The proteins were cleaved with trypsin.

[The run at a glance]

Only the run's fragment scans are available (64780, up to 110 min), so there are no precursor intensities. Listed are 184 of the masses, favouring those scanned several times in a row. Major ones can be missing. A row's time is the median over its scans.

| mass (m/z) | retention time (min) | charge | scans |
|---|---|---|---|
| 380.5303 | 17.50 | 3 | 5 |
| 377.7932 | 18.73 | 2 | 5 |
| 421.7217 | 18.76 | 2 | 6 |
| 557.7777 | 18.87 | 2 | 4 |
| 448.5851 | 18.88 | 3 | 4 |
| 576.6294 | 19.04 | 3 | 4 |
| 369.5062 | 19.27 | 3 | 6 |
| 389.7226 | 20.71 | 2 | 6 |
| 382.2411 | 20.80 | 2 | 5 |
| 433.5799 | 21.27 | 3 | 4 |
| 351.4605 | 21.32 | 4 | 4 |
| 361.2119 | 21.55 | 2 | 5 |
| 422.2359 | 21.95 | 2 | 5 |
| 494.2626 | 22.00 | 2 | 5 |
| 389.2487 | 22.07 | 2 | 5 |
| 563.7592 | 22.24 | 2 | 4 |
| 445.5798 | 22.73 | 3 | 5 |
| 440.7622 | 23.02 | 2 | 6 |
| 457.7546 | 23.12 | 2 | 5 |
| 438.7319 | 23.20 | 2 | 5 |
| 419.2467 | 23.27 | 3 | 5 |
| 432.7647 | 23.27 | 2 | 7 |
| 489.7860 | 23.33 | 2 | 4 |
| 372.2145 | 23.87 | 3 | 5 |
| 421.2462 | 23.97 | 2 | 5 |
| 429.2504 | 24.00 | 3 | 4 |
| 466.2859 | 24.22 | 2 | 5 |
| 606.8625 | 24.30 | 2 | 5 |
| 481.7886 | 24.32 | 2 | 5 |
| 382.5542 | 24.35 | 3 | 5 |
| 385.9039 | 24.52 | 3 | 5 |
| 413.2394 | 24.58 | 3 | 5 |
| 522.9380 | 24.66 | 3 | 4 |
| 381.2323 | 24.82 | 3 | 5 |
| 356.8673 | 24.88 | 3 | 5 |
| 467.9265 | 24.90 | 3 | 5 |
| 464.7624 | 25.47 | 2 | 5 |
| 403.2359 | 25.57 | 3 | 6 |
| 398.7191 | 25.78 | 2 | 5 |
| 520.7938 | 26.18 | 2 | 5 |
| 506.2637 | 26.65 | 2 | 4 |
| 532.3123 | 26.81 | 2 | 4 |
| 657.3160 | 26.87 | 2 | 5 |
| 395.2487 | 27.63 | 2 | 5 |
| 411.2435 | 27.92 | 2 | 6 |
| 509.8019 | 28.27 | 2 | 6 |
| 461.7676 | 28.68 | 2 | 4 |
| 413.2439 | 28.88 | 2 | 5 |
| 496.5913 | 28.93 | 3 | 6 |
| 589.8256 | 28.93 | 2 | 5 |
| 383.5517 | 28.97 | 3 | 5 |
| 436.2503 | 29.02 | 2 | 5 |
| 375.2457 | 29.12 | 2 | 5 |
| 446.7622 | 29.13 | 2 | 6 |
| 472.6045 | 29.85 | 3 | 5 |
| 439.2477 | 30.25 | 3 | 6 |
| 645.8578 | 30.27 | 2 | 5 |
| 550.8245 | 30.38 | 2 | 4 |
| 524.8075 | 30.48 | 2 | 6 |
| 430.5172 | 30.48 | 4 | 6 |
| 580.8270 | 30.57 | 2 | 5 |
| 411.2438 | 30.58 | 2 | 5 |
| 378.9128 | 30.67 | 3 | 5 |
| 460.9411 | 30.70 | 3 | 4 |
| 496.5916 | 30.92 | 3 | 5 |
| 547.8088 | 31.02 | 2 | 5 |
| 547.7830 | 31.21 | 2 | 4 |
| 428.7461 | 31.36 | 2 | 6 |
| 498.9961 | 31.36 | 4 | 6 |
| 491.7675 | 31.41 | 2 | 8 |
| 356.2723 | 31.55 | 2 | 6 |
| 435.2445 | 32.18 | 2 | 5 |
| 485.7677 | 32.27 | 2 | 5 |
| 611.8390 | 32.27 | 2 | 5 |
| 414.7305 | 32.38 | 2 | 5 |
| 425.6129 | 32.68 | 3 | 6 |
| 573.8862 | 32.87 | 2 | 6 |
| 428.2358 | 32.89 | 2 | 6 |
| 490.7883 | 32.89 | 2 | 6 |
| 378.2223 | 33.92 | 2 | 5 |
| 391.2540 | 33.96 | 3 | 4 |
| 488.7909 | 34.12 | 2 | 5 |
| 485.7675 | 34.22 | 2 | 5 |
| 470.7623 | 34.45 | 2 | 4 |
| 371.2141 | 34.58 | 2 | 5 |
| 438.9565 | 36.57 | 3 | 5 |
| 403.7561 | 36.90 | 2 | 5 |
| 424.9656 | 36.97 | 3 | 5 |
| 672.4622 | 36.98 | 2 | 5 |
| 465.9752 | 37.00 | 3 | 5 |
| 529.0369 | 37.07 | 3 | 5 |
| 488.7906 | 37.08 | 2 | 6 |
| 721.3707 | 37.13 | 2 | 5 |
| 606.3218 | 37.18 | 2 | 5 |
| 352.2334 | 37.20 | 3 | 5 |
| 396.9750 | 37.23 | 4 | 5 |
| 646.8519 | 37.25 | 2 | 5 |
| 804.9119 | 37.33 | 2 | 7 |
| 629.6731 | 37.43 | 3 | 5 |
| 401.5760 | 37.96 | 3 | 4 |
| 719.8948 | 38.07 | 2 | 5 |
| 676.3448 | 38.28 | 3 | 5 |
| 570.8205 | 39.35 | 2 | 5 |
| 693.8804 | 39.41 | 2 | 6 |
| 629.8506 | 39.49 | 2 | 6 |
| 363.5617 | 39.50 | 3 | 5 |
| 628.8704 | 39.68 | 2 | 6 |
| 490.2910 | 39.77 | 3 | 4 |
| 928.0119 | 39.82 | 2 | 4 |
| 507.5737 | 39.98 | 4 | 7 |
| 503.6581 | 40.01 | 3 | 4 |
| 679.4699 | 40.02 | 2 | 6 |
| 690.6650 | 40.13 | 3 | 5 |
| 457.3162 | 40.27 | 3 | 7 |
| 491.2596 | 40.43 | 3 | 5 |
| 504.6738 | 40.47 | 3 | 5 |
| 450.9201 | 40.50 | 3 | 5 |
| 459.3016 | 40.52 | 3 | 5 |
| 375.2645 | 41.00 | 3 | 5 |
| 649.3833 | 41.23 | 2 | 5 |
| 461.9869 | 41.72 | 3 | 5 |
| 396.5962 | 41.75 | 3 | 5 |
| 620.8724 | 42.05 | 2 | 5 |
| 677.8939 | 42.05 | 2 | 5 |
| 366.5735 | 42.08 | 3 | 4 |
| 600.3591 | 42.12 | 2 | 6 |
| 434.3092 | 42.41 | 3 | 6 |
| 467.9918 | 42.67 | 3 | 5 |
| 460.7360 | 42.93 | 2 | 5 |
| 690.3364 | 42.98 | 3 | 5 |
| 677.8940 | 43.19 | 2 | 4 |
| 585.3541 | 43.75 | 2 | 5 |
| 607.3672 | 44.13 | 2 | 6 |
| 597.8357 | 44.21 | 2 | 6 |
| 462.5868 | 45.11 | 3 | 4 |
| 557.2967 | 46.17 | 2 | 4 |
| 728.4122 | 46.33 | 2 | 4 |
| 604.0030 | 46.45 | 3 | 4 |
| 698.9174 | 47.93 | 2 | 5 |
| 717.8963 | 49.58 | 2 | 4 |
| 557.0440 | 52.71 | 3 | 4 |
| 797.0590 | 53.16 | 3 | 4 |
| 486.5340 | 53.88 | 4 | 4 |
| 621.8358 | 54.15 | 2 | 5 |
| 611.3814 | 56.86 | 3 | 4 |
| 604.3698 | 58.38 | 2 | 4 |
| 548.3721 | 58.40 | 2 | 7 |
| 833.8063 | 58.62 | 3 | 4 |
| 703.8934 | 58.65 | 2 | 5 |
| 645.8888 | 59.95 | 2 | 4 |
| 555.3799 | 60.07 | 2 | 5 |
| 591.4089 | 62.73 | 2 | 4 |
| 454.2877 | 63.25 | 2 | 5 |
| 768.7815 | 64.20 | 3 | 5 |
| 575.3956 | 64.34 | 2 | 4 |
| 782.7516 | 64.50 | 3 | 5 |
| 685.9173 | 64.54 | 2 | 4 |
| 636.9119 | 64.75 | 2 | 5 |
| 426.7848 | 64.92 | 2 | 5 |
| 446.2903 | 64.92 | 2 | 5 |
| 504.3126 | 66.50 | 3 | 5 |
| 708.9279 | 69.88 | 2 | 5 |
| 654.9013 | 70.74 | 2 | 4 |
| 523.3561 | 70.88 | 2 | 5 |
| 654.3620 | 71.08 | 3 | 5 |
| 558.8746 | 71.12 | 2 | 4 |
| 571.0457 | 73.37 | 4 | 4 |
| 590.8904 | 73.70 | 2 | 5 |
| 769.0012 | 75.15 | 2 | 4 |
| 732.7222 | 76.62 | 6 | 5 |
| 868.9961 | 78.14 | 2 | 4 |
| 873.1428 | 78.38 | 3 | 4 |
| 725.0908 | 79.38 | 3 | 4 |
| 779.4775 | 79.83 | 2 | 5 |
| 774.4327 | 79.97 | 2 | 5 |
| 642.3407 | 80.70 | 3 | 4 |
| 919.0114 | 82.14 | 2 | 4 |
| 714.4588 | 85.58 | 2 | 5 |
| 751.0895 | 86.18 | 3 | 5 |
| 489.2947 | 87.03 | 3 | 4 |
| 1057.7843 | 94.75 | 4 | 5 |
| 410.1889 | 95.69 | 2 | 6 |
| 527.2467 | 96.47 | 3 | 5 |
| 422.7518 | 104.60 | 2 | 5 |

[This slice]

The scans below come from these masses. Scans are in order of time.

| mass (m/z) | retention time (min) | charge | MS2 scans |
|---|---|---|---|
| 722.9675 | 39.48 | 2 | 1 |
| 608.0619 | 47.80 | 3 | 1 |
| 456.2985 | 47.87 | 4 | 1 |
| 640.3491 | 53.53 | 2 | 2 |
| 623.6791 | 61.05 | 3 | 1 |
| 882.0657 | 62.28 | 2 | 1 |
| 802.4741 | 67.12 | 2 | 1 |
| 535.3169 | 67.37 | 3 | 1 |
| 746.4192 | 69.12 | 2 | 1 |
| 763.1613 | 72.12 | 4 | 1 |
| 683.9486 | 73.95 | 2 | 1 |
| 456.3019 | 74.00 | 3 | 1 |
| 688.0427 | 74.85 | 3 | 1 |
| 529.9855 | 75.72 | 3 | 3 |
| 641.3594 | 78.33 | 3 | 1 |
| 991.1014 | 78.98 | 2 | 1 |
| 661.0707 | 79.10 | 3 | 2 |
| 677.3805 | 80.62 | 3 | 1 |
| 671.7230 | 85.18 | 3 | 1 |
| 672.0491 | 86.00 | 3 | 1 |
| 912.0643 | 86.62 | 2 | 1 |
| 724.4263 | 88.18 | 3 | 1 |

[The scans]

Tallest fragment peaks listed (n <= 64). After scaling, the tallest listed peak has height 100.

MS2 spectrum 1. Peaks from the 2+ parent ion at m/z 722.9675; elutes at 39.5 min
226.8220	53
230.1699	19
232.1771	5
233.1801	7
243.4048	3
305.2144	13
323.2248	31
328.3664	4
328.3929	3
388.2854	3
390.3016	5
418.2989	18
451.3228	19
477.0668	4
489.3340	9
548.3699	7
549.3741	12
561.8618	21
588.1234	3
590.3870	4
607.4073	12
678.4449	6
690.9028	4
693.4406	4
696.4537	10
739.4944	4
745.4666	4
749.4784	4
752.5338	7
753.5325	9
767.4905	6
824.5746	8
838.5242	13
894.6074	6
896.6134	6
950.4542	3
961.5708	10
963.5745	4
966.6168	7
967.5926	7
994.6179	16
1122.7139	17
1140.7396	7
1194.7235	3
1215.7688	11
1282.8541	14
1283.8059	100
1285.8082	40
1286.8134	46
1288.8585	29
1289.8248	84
What each peak is:
y1 +K(+304.21): 451.3228
y3 +AR: 678.4449
y9: 1289.8248
b6: 696.4537
b7 +A: 767.4905
b8 +A: 838.5242
b9 +R: 994.6179
y2-NH3: 590.3870
b7-H2O: 749.4784
cleaved tag: 305.2144
Proposed peptide: (+42.01)-LTIAVRAARK(+304.21)
Match confidence: 95%

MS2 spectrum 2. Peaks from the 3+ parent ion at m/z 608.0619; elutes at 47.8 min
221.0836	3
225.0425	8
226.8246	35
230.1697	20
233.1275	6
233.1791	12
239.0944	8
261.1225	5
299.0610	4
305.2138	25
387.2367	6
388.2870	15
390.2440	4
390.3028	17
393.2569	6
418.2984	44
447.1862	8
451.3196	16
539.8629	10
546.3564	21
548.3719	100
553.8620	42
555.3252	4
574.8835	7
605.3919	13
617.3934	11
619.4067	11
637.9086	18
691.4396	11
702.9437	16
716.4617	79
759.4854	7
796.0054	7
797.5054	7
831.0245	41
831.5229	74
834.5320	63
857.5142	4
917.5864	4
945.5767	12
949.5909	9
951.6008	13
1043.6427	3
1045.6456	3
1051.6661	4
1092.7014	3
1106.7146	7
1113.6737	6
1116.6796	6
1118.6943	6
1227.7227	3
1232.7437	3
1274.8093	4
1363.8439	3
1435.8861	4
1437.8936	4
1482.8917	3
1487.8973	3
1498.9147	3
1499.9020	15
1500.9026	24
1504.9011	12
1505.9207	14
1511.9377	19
What each peak is:
y1 +K(+304.21): 451.3196
y2 +P: 548.3719
y3 +A: 619.4067
y4 +P: 716.4617
y5++ +K(+304.21): 574.8835
y8++ +QAG: 702.9437
b1 +(+304.21)-I: 418.2984
b2 +Q: 546.3564
b3 +A: 617.3934
b5 +GK(+304.21): 1106.7146
b5++: 553.8620
b7 +PA: 1274.8093
b7++: 637.9086
a1: 390.3028
cleaved tag: 305.2138
Proposed peptide: (+304.21)-IQAGK(+304.21)PAPK(+304.21)
Match confidence: 99%

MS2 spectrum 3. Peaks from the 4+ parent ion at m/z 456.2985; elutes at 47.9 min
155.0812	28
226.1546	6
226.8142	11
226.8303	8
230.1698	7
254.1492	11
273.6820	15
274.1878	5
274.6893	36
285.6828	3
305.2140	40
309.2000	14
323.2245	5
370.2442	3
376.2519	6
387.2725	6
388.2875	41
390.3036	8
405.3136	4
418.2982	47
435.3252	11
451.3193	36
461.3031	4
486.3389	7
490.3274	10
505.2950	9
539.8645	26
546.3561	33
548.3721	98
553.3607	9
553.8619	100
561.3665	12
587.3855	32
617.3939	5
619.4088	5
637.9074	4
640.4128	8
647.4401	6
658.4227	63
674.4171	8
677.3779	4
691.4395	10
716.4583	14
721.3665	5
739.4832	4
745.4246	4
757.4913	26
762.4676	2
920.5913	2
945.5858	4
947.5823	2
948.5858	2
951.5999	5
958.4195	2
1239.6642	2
Same neutral mass as scan 2, at another charge and at about the same time. Recurring here: that scan's b2, b3, b5++, b7++, y1, y2, y3 and y4.
What each peak is:
y1 +K(+304.21): 451.3193
y2 +P: 548.3721
y2++: 274.6893
y3 +A: 619.4088
y4 +P: 716.4583
b1 +(+304.21)-I: 418.2982
b2 +Q: 546.3561
b3 +A: 617.3939
b4 +G: 674.4171
b5++ +K(+304.21): 553.8619
b7++ +PA: 637.9074
a1: 390.3036
internal-GK(+304.21): 490.3274
internal-AGK(+304.21): 561.3665
internal-GK(+304.21)P: 587.3855
internal-AGK(+304.21)P: 658.4227
cleaved tag: 305.2140
Proposed peptide: (+304.21)-IQAGK(+304.21)PAPK(+304.21)
Match confidence: 99%

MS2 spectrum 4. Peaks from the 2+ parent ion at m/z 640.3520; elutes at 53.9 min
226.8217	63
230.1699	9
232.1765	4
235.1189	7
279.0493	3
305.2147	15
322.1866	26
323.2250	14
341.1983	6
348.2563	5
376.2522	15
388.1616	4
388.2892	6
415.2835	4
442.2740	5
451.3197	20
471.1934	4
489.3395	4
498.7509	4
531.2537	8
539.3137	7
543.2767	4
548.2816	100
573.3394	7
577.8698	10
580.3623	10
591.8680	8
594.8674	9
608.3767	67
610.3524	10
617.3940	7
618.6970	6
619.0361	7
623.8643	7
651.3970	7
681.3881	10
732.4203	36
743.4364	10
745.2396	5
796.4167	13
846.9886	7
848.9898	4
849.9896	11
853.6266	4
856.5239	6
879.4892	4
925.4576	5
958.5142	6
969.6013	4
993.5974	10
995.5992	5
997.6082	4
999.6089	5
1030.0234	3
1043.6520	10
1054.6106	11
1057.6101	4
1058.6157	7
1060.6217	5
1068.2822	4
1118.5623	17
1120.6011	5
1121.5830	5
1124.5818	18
What each peak is:
y2 +FR: 322.1866
y4 +PE: 548.2816
b1 +(+304.21)-A: 376.2522
b2 +L: 489.3395
b3 +Q: 617.3940
b4 +D: 732.4203
b6 +PE: 958.5142
y4-NH3: 531.2537
a1: 348.2563
cleaved tag: 305.2147
Proposed peptide: (+304.21)-ALQDPEFR
Match confidence: 45%
Not ruled out: none of these - 55%

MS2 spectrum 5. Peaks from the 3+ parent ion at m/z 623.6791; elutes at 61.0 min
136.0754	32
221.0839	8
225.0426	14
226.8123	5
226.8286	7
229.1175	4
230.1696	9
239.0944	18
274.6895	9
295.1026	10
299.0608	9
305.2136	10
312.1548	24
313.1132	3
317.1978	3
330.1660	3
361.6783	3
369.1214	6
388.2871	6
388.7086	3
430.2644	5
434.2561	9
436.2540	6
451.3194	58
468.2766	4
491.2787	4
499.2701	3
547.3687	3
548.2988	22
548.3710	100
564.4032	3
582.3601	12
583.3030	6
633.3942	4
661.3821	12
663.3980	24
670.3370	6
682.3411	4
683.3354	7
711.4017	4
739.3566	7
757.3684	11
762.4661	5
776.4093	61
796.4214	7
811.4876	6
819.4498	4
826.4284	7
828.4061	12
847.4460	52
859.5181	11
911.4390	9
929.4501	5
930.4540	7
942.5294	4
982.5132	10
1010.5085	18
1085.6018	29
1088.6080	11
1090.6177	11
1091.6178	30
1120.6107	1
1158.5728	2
What each peak is:
y1 +K(+304.21): 451.3194
y2 +P: 548.3710
y2++: 274.6895
y3 +D: 663.3980
y4 +V: 762.4661
y5 +P: 859.5181
y5++: 430.2644
b1 +(+304.21)-E: 434.2561
b2 +G: 491.2787
b3 +G: 548.2988
b4 +I: 661.3821
b5 +D: 776.4093
b6 +A: 847.4460
b7 +Y: 1010.5085
a6: 819.4498
a7: 982.5132
internal-ID: 229.1175
internal-PVD: 312.1548
immonium Y: 136.0754
cleaved tag: 305.2136
Proposed peptide: (+304.21)-EGGIDAYPVDPK(+304.21)
Match confidence: 99%
Looks chimeric with: (+304.21)-YDSSATLDEMK(+304.21) (3+), giving y2 582.3601, b2 583.3030, b3 670.3370, y3 711.4017, b4 757.3684, y4 826.4284, b5 828.4061, b6 929.4501

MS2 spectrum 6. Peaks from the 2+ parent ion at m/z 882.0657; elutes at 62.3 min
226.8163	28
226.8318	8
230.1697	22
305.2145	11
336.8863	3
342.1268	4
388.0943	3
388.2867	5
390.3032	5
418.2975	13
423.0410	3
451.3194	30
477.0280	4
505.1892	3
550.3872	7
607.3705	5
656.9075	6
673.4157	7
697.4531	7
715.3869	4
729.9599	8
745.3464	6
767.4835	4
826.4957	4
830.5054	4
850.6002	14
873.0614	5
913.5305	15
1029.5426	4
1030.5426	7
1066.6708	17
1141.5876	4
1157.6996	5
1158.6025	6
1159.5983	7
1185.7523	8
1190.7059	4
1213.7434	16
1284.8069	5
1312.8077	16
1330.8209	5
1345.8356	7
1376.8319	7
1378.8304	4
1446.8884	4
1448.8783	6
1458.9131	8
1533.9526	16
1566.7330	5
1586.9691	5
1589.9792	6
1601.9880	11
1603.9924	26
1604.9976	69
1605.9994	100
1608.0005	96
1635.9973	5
What each peak is:
y1 +K(+304.21): 451.3194
y2 +V: 550.3872
y3 +F: 697.4531
y4 +E: 826.4957
y5 +S: 913.5305
y6 +K(+304.21): 1345.8356
y6++: 673.4157
b1 +(+304.21)-L: 418.2975
b2 +K(+304.21): 850.6002
b4 +SE: 1066.6708
b5 +F: 1213.7434
b5++: 607.3705
b6 +V: 1312.8077
b6++: 656.9075
a1: 390.3032
a5: 1185.7523
a6: 1284.8069
precursor-H2O++: 873.0614
cleaved tag: 305.2145
Proposed peptide: (+304.21)-LK(+304.21)SEFVK(+304.21)
Match confidence: 99%

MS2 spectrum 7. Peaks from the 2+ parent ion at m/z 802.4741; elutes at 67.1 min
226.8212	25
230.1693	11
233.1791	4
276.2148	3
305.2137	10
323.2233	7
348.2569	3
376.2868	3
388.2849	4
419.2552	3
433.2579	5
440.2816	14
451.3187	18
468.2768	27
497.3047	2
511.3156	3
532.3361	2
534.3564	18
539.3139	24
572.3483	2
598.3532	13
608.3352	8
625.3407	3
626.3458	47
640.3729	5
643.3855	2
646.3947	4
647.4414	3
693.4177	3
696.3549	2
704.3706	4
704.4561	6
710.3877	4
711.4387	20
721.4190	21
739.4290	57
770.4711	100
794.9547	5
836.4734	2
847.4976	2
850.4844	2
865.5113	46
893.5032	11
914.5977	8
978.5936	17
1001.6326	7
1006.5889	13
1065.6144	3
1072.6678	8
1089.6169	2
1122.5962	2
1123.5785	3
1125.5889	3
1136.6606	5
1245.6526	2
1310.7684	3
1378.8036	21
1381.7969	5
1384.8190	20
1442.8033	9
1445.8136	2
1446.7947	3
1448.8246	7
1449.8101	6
What each peak is:
y1 +K(+304.21): 451.3187
y2 +M(+15.99): 598.3532
y3 +I: 711.4387
y5 +PG: 865.5113
y5++: 433.2579
y6 +L: 978.5936
y8 +AS: 1136.6606
b1 +(+304.21)-Y: 468.2768
b2 +A: 539.3139
b3 +S: 626.3458
b4 +L: 739.4290
b5 +P: 836.4734
b6 +G: 893.5032
b7 +I: 1006.5889
y2-CH4SO: 534.3564
y3-CH4SO: 647.4414
y4-CH4SO: 704.4561
y6-CH4SO: 914.5977
y7-CH4SO: 1001.6326
y8-CH4SO: 1072.6678
b3-H2O: 608.3352
b4-H2O: 721.4190
b8-CH4SO: 1089.6169
a1: 440.2816
a2: 511.3156
precursor-CH4SO++: 770.4711
cleaved tag: 305.2137
Proposed peptide: (+304.21)-YASLPGIM(+15.99)K(+304.21)
Match confidence: 99%

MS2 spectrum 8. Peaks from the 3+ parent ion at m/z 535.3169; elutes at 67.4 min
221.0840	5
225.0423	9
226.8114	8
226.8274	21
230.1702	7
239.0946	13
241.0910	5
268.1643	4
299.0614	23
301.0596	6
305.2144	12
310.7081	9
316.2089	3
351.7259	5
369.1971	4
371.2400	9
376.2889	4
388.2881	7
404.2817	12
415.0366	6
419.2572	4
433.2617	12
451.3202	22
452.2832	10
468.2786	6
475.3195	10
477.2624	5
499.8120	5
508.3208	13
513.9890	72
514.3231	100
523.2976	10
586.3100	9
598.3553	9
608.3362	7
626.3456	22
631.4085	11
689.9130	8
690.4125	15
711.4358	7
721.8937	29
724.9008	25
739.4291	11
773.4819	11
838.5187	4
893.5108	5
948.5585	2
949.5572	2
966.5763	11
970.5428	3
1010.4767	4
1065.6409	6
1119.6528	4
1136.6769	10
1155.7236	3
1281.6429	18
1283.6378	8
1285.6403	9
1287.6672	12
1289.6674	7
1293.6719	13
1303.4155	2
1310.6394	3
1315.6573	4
The same neutral mass as scan 7, in a different charge state and at about the same time. The peaks in common include that scan's b3, b4, b6, y1, y2, y3, y5++ and y8.
What each peak is:
y1 +K(+304.21): 451.3202
y2 +M(+15.99): 598.3553
y3 +I: 711.4358
y5++ +PG: 433.2617
y7 +SL: 1065.6409
y8 +A: 1136.6769
b1 +(+304.21)-Y: 468.2786
b3 +AS: 626.3456
b4 +L: 739.4291
b6 +PG: 893.5108
y8-NH3: 1119.6528
b3-H2O: 608.3362
precursor-CH4SO+++: 513.9890
cleaved tag: 305.2144
precursor-CH4SO+++ isotope: 514.3231
Proposed peptide: (+304.21)-YASLPGIM(+15.99)K(+304.21)
Match confidence: 99%

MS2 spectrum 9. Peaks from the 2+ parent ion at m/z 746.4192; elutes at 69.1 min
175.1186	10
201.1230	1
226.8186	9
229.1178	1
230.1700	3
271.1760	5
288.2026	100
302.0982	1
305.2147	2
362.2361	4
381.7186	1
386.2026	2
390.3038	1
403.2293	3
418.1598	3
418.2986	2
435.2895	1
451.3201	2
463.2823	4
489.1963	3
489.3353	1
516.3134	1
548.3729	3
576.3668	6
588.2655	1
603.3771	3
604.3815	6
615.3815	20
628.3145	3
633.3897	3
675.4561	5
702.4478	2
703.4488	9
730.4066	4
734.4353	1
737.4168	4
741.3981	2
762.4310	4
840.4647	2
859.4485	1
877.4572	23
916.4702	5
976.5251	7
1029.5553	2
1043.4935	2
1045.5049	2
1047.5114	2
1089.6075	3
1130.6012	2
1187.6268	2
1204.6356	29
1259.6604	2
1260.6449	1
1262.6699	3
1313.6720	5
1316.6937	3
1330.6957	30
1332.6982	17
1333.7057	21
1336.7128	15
What each peak is:
y1 +R: 175.1186
y2 +I: 288.2026
y3 +D: 403.2293
y4 +I: 516.3134
y5 +V: 615.3815
y6 +D: 730.4066
y7 +Q(+0.98): 859.4485
y8 +G: 916.4702
y9 +L: 1029.5553
y10 +T: 1130.6012
b1 +(+304.21)-G: 362.2361
b2 +T: 463.2823
b3 +L: 576.3668
b4 +G: 633.3897
b5 +Q(+0.98): 762.4310
b6 +D: 877.4572
b7 +V: 976.5251
b8 +I: 1089.6075
b9 +D: 1204.6356
y2-NH3: 271.1760
y3-NH3: 386.2026
a2: 435.2895
a3: 548.3729
a5: 734.4353
precursor-H2O++: 737.4168
internal-ID-CO: 201.1230
internal-ID: 229.1178
internal-GQ(+0.98)D: 302.0982
cleaved tag: 305.2147
Proposed peptide: (+304.21)-GTLGQ(+0.98)DVIDIR
Match confidence: 99%

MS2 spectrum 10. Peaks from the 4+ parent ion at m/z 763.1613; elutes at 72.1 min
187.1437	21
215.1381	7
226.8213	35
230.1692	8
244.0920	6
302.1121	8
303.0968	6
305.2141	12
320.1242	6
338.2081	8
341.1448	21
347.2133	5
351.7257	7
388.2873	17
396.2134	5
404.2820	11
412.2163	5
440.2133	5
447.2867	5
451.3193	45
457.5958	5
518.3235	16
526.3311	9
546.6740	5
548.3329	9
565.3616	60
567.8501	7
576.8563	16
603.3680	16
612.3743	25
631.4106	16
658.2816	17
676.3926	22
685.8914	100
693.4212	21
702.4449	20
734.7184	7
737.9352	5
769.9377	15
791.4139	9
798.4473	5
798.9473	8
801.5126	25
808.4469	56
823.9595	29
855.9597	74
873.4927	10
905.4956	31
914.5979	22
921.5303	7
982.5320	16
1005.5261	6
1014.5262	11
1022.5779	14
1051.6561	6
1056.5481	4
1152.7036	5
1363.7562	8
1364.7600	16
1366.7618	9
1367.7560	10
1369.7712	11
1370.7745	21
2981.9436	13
What each peak is: no ion series assigned
Proposed peptide: none found

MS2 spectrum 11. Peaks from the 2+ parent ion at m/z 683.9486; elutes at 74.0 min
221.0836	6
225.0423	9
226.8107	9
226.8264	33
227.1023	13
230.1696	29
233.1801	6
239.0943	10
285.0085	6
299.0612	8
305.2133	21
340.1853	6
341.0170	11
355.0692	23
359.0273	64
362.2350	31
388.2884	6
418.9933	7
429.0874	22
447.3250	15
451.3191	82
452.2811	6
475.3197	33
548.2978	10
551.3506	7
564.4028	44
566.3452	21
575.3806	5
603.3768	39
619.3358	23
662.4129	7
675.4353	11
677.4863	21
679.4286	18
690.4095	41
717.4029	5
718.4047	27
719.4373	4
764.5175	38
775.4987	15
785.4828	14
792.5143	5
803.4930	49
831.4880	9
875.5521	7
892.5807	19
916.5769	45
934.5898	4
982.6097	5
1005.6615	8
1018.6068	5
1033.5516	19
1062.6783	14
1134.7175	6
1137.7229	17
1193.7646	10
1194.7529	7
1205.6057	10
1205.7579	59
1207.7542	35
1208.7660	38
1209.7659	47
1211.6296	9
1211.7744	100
What each peak is:
y1 +K(+304.21): 451.3191
y2 +L: 564.4028
y3 +L: 677.4863
y4 +S: 764.5175
y5 +Q: 892.5807
y6 +I: 1005.6615
b1 +(+304.21)-G: 362.2350
b2 +I: 475.3197
b3 +Q: 603.3768
b4 +S: 690.4095
b5 +L: 803.4930
b6 +L: 916.5769
y5-NH3: 875.5521
b5-H2O: 785.4828
a2: 447.3250
a3: 575.3806
a4: 662.4129
a5: 775.4987
precursor-NH3++: 675.4353
cleaved tag: 305.2133
Proposed peptide: (+304.21)-GIQSLLK(+304.21)
Match confidence: 99%
Looks chimeric with: (+304.21)-GGEAVLSDPELLDK(+304.21) (3+), giving b3 548.2978, y2 566.3452, b4 619.3358, y3 679.4286, b5 718.4047, y4 792.5143, b6 831.4880, y6 1018.6068, b8 1033.5516

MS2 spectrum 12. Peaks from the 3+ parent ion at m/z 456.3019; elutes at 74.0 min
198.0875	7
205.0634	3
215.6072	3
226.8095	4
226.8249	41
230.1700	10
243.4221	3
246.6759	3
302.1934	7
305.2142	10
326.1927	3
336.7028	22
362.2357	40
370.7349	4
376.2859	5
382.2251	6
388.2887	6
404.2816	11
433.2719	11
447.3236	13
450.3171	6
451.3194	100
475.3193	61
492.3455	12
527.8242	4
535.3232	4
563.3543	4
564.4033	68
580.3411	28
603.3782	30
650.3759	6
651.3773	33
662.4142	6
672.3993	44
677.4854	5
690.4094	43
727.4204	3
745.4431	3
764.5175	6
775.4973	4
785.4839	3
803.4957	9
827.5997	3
Same neutral mass as scan 11, in a different charge state and at about the same time. Recurring here: scan 11's b2, b3, b4, b5, y1, y2, y3 and y4.
What each peak is:
y1 +K(+304.21): 451.3194
y2 +L: 564.4033
y3 +L: 677.4854
y4 +S: 764.5175
b1 +(+304.21)-G: 362.2357
b2 +I: 475.3193
b3 +Q: 603.3782
b4 +S: 690.4094
b5 +L: 803.4957
b4-H2O: 672.3993
b5-H2O: 785.4839
a2: 447.3236
a4: 662.4142
a5: 775.4973
cleaved tag: 305.2142
Proposed peptide: (+304.21)-GIQSLLK(+304.21)
Match confidence: 98%

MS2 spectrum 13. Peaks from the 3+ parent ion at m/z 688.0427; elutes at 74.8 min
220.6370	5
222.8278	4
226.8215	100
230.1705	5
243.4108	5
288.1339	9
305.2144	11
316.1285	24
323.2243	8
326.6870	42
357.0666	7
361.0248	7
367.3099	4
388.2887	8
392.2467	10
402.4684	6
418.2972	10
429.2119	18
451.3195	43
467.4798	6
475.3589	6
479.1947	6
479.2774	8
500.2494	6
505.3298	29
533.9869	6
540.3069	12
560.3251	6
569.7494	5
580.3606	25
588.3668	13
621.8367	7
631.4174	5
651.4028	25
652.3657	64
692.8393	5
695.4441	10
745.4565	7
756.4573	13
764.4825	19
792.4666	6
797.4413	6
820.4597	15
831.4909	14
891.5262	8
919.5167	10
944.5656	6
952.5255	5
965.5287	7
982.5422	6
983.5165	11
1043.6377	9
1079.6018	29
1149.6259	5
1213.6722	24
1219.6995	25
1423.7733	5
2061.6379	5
What each peak is:
y1 +K(+304.21): 451.3195
y2 +E: 580.3606
y3 +A: 651.4028
y4 +L: 764.4825
y5 +W(+31.99): 982.5422
y6 +P: 1079.6018
y6++: 540.3069
y7++ +Y: 621.8367
b1 +(+304.21)-S: 392.2467
b2 +I: 505.3298
b3 +M(+15.99): 652.3657
b5 +PA: 820.4597
b6 +Y: 983.5165
y5-NH3: 965.5287
b3-CH4SO: 588.3668
b5-CH4SO: 756.4573
b6-CH4SO: 919.5167
internal-PW(+31.99)L: 429.2119
internal-YPW(+31.99): 479.1947
internal-PW(+31.99)LA: 500.2494
cleaved tag: 305.2144
Proposed peptide: (+304.21)-SIM(+15.99)PAYPW(+31.99)LAEK(+304.21)
Match confidence: 90%

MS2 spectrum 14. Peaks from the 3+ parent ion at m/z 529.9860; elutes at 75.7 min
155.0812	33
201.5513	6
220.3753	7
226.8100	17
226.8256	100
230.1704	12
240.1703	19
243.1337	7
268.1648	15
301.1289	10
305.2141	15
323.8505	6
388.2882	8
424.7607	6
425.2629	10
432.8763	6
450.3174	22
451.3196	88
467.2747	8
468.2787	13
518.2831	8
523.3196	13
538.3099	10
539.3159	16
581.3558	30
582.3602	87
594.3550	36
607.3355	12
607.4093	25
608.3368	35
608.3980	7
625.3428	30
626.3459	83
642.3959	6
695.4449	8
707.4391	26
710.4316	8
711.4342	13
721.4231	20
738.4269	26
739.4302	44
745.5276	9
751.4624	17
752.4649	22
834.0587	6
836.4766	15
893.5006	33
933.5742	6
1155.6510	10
Relative to scan 8, this peptide measures about 15.99 Da lighter. Shared peaks include that scan's b1, b3, b4, b6 and y1. Shifted by that mass, divided by the ion's charge: that scan's y2 to 582.3602, y3 to 695.4449, y5++ to 425.2629.
What each peak is:
y1 +K(+304.21): 451.3196
y2 +M: 582.3602
y3 +I: 695.4449
y4 +G: 752.4649
y5++ +P: 425.2629
b1 +(+304.21)-Y: 468.2787
b2 +A: 539.3159
b3 +S: 626.3459
b4 +L: 739.4302
b5 +P: 836.4766
b6 +G: 893.5006
b3-H2O: 608.3368
b4-H2O: 721.4231
a4: 711.4342
internal-PG: 155.0812
internal-LPG: 268.1648
cleaved tag: 305.2141
Proposed peptide: (+304.21)-YASLPGIMK(+304.21)
Match confidence: 99%

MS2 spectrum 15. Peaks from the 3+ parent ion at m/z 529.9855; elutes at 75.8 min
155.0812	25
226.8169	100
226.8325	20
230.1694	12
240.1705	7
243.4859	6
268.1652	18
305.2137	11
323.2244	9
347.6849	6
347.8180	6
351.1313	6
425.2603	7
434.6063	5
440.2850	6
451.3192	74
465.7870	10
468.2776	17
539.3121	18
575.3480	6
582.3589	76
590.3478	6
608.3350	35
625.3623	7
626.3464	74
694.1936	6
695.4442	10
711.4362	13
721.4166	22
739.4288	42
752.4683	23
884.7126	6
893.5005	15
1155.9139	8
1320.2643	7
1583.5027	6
The same precursor as scan 14 and at about the same time. Shared peaks include that scan's b3, b4, b6, y1, y2, y3, y4 and y5++.
What each peak is:
y1 +K(+304.21): 451.3192
y2 +M: 582.3589
y3 +I: 695.4442
y4 +G: 752.4683
y5++ +P: 425.2603
b1 +(+304.21)-Y: 468.2776
b2 +A: 539.3121
b3 +S: 626.3464
b4 +L: 739.4288
b6 +PG: 893.5005
b3-H2O: 608.3350
b4-H2O: 721.4166
a1: 440.2850
a4: 711.4362
internal-PG: 155.0812
internal-LPG: 268.1652
cleaved tag: 305.2137
Proposed peptide: (+304.21)-YASLPGIMK(+304.21)
Match confidence: 99%

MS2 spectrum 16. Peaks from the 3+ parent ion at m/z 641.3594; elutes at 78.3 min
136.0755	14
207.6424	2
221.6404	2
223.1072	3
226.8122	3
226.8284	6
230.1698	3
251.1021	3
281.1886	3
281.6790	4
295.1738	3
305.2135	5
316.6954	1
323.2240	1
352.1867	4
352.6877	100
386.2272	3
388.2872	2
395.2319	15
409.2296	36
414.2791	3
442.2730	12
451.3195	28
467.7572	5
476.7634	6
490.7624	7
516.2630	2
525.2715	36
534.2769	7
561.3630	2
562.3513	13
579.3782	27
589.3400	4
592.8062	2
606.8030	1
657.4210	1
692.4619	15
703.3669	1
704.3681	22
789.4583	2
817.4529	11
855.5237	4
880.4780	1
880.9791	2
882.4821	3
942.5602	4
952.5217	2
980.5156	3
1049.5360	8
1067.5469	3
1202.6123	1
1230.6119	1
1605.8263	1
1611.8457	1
What each peak is:
y1 +K(+304.21): 451.3195
y2 +Q: 579.3782
y3 +L: 692.4619
y4 +Y: 855.5237
y5 +S: 942.5602
b1 +(+304.21)-H: 442.2730
b1++: 221.6404
b2 +F: 589.3400
b2++: 295.1738
b3 +D: 704.3681
b3++: 352.6877
b4 +L: 817.4529
b4++: 409.2296
b5 +Y: 980.5156
b5++: 490.7624
b6 +S: 1067.5469
b6++: 534.2769
b7 +Y: 1230.6119
y2-NH3: 562.3513
y2-NH3++: 281.6790
b6-H2O: 1049.5360
b6-H2O++: 525.2715
b7-H2O++: 606.8030
a1: 414.2791
a4: 789.4583
a5: 952.5217
a7: 1202.6123
internal-YS-CO: 223.1072
internal-YS: 251.1021
immonium Y: 136.0755
cleaved tag: 305.2135
Proposed peptide: (+304.21)-HFDLYSYLQK(+304.21)
Match confidence: 99%

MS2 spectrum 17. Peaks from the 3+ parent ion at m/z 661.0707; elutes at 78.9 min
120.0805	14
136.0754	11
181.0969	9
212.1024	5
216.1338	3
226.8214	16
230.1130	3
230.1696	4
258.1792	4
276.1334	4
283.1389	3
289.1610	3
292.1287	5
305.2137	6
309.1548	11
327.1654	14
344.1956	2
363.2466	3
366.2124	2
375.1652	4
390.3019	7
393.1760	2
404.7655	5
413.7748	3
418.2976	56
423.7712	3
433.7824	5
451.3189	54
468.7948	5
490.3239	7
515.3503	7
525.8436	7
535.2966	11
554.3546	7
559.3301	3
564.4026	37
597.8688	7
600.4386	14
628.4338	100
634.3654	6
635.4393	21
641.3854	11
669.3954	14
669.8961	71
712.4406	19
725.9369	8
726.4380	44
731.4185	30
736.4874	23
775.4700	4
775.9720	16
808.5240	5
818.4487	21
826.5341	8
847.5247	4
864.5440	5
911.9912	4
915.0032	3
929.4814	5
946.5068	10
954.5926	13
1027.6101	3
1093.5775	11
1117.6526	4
What each peak is:
y1 +K(+304.21): 451.3189
y2 +I: 564.4026
y3 +A: 635.4393
y4 +T: 736.4874
y5 +Q: 864.5440
y6 +Y: 1027.6101
b1 +(+304.21)-L: 418.2976
b2 +P: 515.3503
b3 +L: 628.4338
b5 +PT: 826.5341
b6 +Q: 954.5926
b7 +Y: 1117.6526
y5-NH3: 847.5247
y5-H2O++: 423.7712
b5-H2O: 808.5240
a1: 390.3019
a3: 600.4386
internal-TQ-H2O: 212.1024
internal-TQ: 230.1130
internal-QY: 292.1287
internal-PTQ-H2O: 309.1548
internal-PTQ: 327.1654
internal-TQY-H2O: 375.1652
internal-TQY: 393.1760
immonium Y: 136.0754
cleaved tag: 305.2137
Proposed peptide: (+304.21)-LPLPTQYQTAIK(+304.21)
Match confidence: 99%
Looks chimeric with: (+304.21)-K(+304.21)ELAGSSGLVFQSPVFVNR (4+), giving y2 289.1610, y4 535.2966, y5 634.3654, y6 731.4185, y7 818.4487, y8 946.5068, y9 1093.5775

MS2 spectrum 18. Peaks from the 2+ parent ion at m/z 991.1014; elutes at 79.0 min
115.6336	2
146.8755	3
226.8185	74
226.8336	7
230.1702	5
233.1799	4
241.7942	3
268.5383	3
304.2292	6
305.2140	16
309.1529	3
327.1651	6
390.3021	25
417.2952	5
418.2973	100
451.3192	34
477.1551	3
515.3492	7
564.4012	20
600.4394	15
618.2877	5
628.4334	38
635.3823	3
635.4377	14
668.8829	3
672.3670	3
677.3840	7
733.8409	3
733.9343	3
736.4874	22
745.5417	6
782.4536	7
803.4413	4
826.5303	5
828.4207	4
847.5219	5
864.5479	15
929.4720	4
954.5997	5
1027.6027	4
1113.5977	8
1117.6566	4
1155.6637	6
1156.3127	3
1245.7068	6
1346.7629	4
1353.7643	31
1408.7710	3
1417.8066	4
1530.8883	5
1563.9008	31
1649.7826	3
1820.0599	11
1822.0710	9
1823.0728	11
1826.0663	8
Same neutral mass as scan 17, in a different charge state and at about the same time. The peaks in common include that scan's b6, b7, y1, y2, y3, y4, y5 and y6.
What each peak is:
y1 +K(+304.21): 451.3192
y2 +I: 564.4012
y3 +A: 635.4377
y4 +T: 736.4874
y5 +Q: 864.5479
y6 +Y: 1027.6027
y7 +Q: 1155.6637
y9 +PT: 1353.7643
y9++: 677.3840
y10++ +L: 733.9343
y11 +P: 1563.9008
y11++: 782.4536
b1 +(+304.21)-L: 418.2973
b2 +P: 515.3492
b3 +L: 628.4334
b5 +PT: 826.5303
b6 +Q: 954.5997
b7 +Y: 1117.6566
b8 +Q: 1245.7068
b9 +T: 1346.7629
b10 +A: 1417.8066
b11 +I: 1530.8883
y5-NH3: 847.5219
y9-NH3++: 668.8829
a1: 390.3021
a3: 600.4394
internal-PTQ-H2O: 309.1529
internal-PTQ: 327.1651
internal-PTQYQ: 618.2877
cleaved tag: 305.2140
Proposed peptide: (+304.21)-LPLPTQYQTAIK(+304.21)
Match confidence: 99%

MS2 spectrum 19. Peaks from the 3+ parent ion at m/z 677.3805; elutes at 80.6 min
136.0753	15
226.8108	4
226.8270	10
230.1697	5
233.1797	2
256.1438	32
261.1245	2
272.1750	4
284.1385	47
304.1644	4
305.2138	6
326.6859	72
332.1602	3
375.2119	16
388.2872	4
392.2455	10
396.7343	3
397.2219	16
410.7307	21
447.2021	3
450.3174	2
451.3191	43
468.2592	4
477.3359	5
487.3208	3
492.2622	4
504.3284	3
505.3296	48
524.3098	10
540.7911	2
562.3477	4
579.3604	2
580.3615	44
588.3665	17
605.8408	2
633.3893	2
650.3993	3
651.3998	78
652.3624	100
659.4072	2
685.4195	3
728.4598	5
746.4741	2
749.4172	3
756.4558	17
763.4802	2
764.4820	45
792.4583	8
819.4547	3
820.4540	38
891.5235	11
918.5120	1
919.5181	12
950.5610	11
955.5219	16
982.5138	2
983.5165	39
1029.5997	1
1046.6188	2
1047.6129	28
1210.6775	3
Against scan 13, this peptide measures about 31.99 Da lighter. Shared peaks include scan 13's b2, b3, b5, b6, y1, y2, y3 and y4. Moved by the same mass, divided by the ion's charge: that scan's y5 to 950.5610, y6 to 1047.6129, y6++ to 524.3098, y7++ to 605.8408.
What each peak is:
y1 +K(+304.21): 451.3191
y2 +E: 580.3615
y3 +A: 651.3998
y4 +L: 764.4820
y5 +W: 950.5610
y6 +P: 1047.6129
y6++: 524.3098
y7 +Y: 1210.6775
y7++: 605.8408
b1 +(+304.21)-S: 392.2455
b2 +I: 505.3296
b3 +M(+15.99): 652.3624
b4 +P: 749.4172
b5 +A: 820.4540
b6 +Y: 983.5165
y2-H2O: 562.3477
y3-H2O: 633.3893
y4-H2O: 746.4741
y6-H2O: 1029.5997
b2-H2O: 487.3208
b3-CH4SO: 588.3665
b4-CH4SO: 685.4195
b5-CH4SO: 756.4558
b6-CH4SO: 919.5181
a2: 477.3359
a5: 792.4583
a6: 955.5219
internal-PW-CO: 256.1438
internal-IM(+15.99): 261.1245
internal-PW: 284.1385
internal-PAY: 332.1602
internal-PWL: 397.2219
internal-YPW: 447.2021
internal-PWLA: 468.2592
immonium Y: 136.0753
cleaved tag: 305.2138
Proposed peptide: (+304.21)-SIM(+15.99)PAYPWLAEK(+304.21)
Match confidence: 99%

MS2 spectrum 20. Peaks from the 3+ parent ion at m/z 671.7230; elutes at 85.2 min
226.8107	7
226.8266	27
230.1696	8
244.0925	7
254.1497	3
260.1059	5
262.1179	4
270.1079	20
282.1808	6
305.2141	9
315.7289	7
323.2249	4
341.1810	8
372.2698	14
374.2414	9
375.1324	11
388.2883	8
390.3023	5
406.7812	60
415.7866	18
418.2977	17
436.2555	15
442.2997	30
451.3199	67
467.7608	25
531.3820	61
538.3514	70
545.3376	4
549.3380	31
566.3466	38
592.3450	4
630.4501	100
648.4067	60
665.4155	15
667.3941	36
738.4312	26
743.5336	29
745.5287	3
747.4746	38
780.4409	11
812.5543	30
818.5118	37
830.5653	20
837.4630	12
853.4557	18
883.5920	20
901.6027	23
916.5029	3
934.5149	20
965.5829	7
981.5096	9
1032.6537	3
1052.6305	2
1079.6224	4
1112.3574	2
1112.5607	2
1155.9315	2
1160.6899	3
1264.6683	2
What each peak is:
y1 +K(+304.21): 451.3199
y2 +S: 538.3514
y3 +E: 667.3941
y4 +A: 738.4312
y5 +D: 853.4557
y7 +GA: 981.5096
y8 +M: 1112.5607
b1 +(+304.21)-L: 418.2977
b2 +L: 531.3820
b3 +V: 630.4501
b4 +I: 743.5336
b5 +S: 830.5653
b6 +A: 901.6027
b5-H2O: 812.5543
b6-H2O: 883.5920
a1: 390.3023
internal-GAD: 244.0925
internal-AMG: 260.1059
internal-MGAD: 375.1324
cleaved tag: 305.2141
Proposed peptide: (+304.21)-LLVISAMGADAESK(+304.21)
Match confidence: 99%
Looks chimeric with: (+304.21)-MLVVAFNPGDVDK(+304.21) (3+), giving b2 549.3380, y2 566.3466, b3 648.4067, y3 665.4155, b4 747.4746, y4 780.4409, b5 818.5118, y5 837.4630, y6 934.5149, b6 965.5829, b7 1079.6224

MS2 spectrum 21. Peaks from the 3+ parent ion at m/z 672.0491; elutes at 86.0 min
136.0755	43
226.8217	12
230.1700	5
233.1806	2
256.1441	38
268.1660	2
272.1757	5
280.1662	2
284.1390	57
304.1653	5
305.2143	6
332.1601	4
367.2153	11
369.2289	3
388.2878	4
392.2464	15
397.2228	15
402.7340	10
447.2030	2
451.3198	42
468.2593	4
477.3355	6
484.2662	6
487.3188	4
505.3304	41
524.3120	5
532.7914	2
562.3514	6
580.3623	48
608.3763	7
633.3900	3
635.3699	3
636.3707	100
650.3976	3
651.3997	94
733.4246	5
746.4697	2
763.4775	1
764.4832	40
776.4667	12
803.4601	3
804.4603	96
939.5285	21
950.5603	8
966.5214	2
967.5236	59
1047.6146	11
Relative to scan 19, this peptide measures about 15.99 Da lighter. Shared peaks include that scan's b2, y1, y2, y3, y4, y5, y6 and y6++. Shifted by that mass: that scan's b3 to 636.3707, b4 to 733.4246, b5 to 804.4603, b6 to 967.5236.
What each peak is:
y1 +K(+304.21): 451.3198
y2 +E: 580.3623
y3 +A: 651.3997
y4 +L: 764.4832
y5 +W: 950.5603
y6 +P: 1047.6146
y6++: 524.3120
b1 +(+304.21)-S: 392.2464
b2 +I: 505.3304
b3 +M: 636.3707
b4 +P: 733.4246
b5 +A: 804.4603
b6 +Y: 967.5236
y2-H2O: 562.3514
y3-H2O: 633.3900
y4-H2O: 746.4697
b2-H2O: 487.3188
a2: 477.3355
a3: 608.3763
a5: 776.4667
a6: 939.5285
internal-PW-CO: 256.1441
internal-PW: 284.1390
internal-PAY: 332.1601
internal-PWL: 397.2228
internal-YPW: 447.2030
internal-PWLA: 468.2593
immonium Y: 136.0755
cleaved tag: 305.2143
Proposed peptide: (+304.21)-SIMPAYPWLAEK(+304.21)
Match confidence: 99%

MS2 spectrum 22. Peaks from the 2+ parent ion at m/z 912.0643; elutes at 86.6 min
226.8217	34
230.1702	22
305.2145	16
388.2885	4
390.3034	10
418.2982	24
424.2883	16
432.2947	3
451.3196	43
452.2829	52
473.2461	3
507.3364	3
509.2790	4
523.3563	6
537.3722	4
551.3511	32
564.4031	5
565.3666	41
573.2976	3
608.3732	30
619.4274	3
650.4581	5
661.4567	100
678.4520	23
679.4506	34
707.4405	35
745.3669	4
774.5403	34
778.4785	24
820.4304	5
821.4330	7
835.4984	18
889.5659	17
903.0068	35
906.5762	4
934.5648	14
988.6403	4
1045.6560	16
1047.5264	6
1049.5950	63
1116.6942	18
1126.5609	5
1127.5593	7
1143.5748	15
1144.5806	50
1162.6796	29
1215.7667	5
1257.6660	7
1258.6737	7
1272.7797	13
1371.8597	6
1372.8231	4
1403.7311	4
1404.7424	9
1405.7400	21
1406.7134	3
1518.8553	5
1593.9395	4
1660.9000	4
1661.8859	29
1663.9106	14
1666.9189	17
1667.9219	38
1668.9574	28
What each peak is:
y1 +K(+304.21): 451.3196
y2 +L: 564.4031
y3 +P: 661.4567
y4 +L: 774.5403
y5 +D: 889.5659
y6 +V: 988.6403
y7 +G: 1045.6560
y8 +A: 1116.6942
y9 +V: 1215.7667
y10 +G: 1272.7797
y11 +V: 1371.8597
b1 +(+304.21)-F: 452.2829
b2 +V: 551.3511
b3 +G: 608.3732
b4 +V: 707.4405
b5 +A: 778.4785
b6 +G: 835.4984
b7 +V: 934.5648
b8 +D: 1049.5950
b9 +L: 1162.6796
b11 +PL: 1372.8231
a1: 424.2883
a2: 523.3563
a4: 679.4506
a7: 906.5762
cleaved tag: 305.2145
Proposed peptide: (+304.21)-FVGVAGVDLPLK(+304.21)
Match confidence: 99%

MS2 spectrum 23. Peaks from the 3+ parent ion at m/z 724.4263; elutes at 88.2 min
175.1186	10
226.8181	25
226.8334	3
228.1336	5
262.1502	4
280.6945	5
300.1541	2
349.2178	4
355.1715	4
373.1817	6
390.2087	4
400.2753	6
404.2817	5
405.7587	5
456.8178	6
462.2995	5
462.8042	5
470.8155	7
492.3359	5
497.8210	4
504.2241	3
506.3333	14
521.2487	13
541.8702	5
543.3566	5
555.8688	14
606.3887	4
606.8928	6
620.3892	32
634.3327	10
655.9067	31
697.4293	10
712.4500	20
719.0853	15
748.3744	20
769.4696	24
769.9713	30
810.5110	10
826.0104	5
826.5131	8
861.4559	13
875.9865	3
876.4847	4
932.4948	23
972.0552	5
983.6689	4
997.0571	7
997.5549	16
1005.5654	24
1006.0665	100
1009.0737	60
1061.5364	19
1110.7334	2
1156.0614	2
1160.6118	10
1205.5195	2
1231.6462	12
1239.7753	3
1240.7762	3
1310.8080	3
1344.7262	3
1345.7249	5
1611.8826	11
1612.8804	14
What each peak is:
y1 +R: 175.1186
y2 +S: 262.1502
y3 +Q: 390.2087
y4 +M: 521.2487
y5 +L: 634.3327
y6 +N: 748.3744
y7 +L: 861.4559
y8 +A: 932.4948
y9 +E: 1061.5364
y10 +V: 1160.6118
y11 +A: 1231.6462
y12 +L: 1344.7262
y15 +PGI: 1611.8826
b1 +(+304.21)-V: 404.2817
b2++ +R: 280.6945
b6++: 470.8155
b7++ +A: 506.3333
b8 +V: 1110.7334
b8++: 555.8688
b9 +E: 1239.7753
b9++: 620.3892
b10 +A: 1310.8080
b10++: 655.9067
b11++ +L: 712.4500
b12++ +N: 769.4696
b13++ +L: 826.0104
y3-NH3: 373.1817
y4-NH3: 504.2241
y16-NH3++: 875.9865
b2-NH3: 543.3566
b4-NH3: 697.4293
b4-NH3++: 349.2178
b5-NH3: 810.5110
b5-NH3++: 405.7587
b6-NH3++: 462.2995
b7-NH3++: 497.8210
internal-LN: 228.1336
internal-AVE: 300.1541
b6-NH3++ isotope: 462.8042
b12++ isotope: 769.9713
b13++ isotope: 826.5131
y16-NH3++ isotope: 876.4847
b9 isotope: 1240.7762
y12 isotope: 1345.7249
y15 isotope: 1612.8804
Proposed peptide: (+304.21)-VRPGILAVEALNLMQSR
Match confidence: 99%

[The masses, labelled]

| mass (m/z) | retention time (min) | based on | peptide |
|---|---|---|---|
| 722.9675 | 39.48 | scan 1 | (+42.01)-LTIAVRAARK(+304.21) |
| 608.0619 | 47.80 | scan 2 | (+304.21)-IQAGK(+304.21)PAPK(+304.21) |
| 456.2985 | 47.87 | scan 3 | (+304.21)-IQAGK(+304.21)PAPK(+304.21) |
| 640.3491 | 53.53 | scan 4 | (+304.21)-ALQDPEFR (only a guess) |
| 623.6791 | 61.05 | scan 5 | (+304.21)-EGGIDAYPVDPK(+304.21) |
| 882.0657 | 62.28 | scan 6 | (+304.21)-LK(+304.21)SEFVK(+304.21) |
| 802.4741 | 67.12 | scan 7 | (+304.21)-YASLPGIM(+15.99)K(+304.21) |
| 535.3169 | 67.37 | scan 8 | (+304.21)-YASLPGIM(+15.99)K(+304.21) |
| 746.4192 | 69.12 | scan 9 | (+304.21)-GTLGQ(+0.98)DVIDIR |
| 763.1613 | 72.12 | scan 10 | no label |
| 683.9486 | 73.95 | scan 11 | (+304.21)-GIQSLLK(+304.21) |
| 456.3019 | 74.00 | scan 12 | (+304.21)-GIQSLLK(+304.21) |
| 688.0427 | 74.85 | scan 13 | (+304.21)-SIM(+15.99)PAYPW(+31.99)LAEK(+304.21) |
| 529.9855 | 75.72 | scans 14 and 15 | (+304.21)-YASLPGIMK(+304.21) |
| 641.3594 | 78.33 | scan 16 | (+304.21)-HFDLYSYLQK(+304.21) |
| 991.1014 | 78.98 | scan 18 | (+304.21)-LPLPTQYQTAIK(+304.21) |
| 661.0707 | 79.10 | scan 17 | (+304.21)-LPLPTQYQTAIK(+304.21) |
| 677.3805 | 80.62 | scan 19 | (+304.21)-SIM(+15.99)PAYPWLAEK(+304.21) |
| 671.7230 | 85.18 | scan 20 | (+304.21)-LLVISAMGADAESK(+304.21) |
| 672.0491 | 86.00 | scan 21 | (+304.21)-SIMPAYPWLAEK(+304.21) |
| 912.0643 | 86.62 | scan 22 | (+304.21)-FVGVAGVDLPLK(+304.21) |
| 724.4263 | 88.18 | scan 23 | (+304.21)-VRPGILAVEALNLMQSR |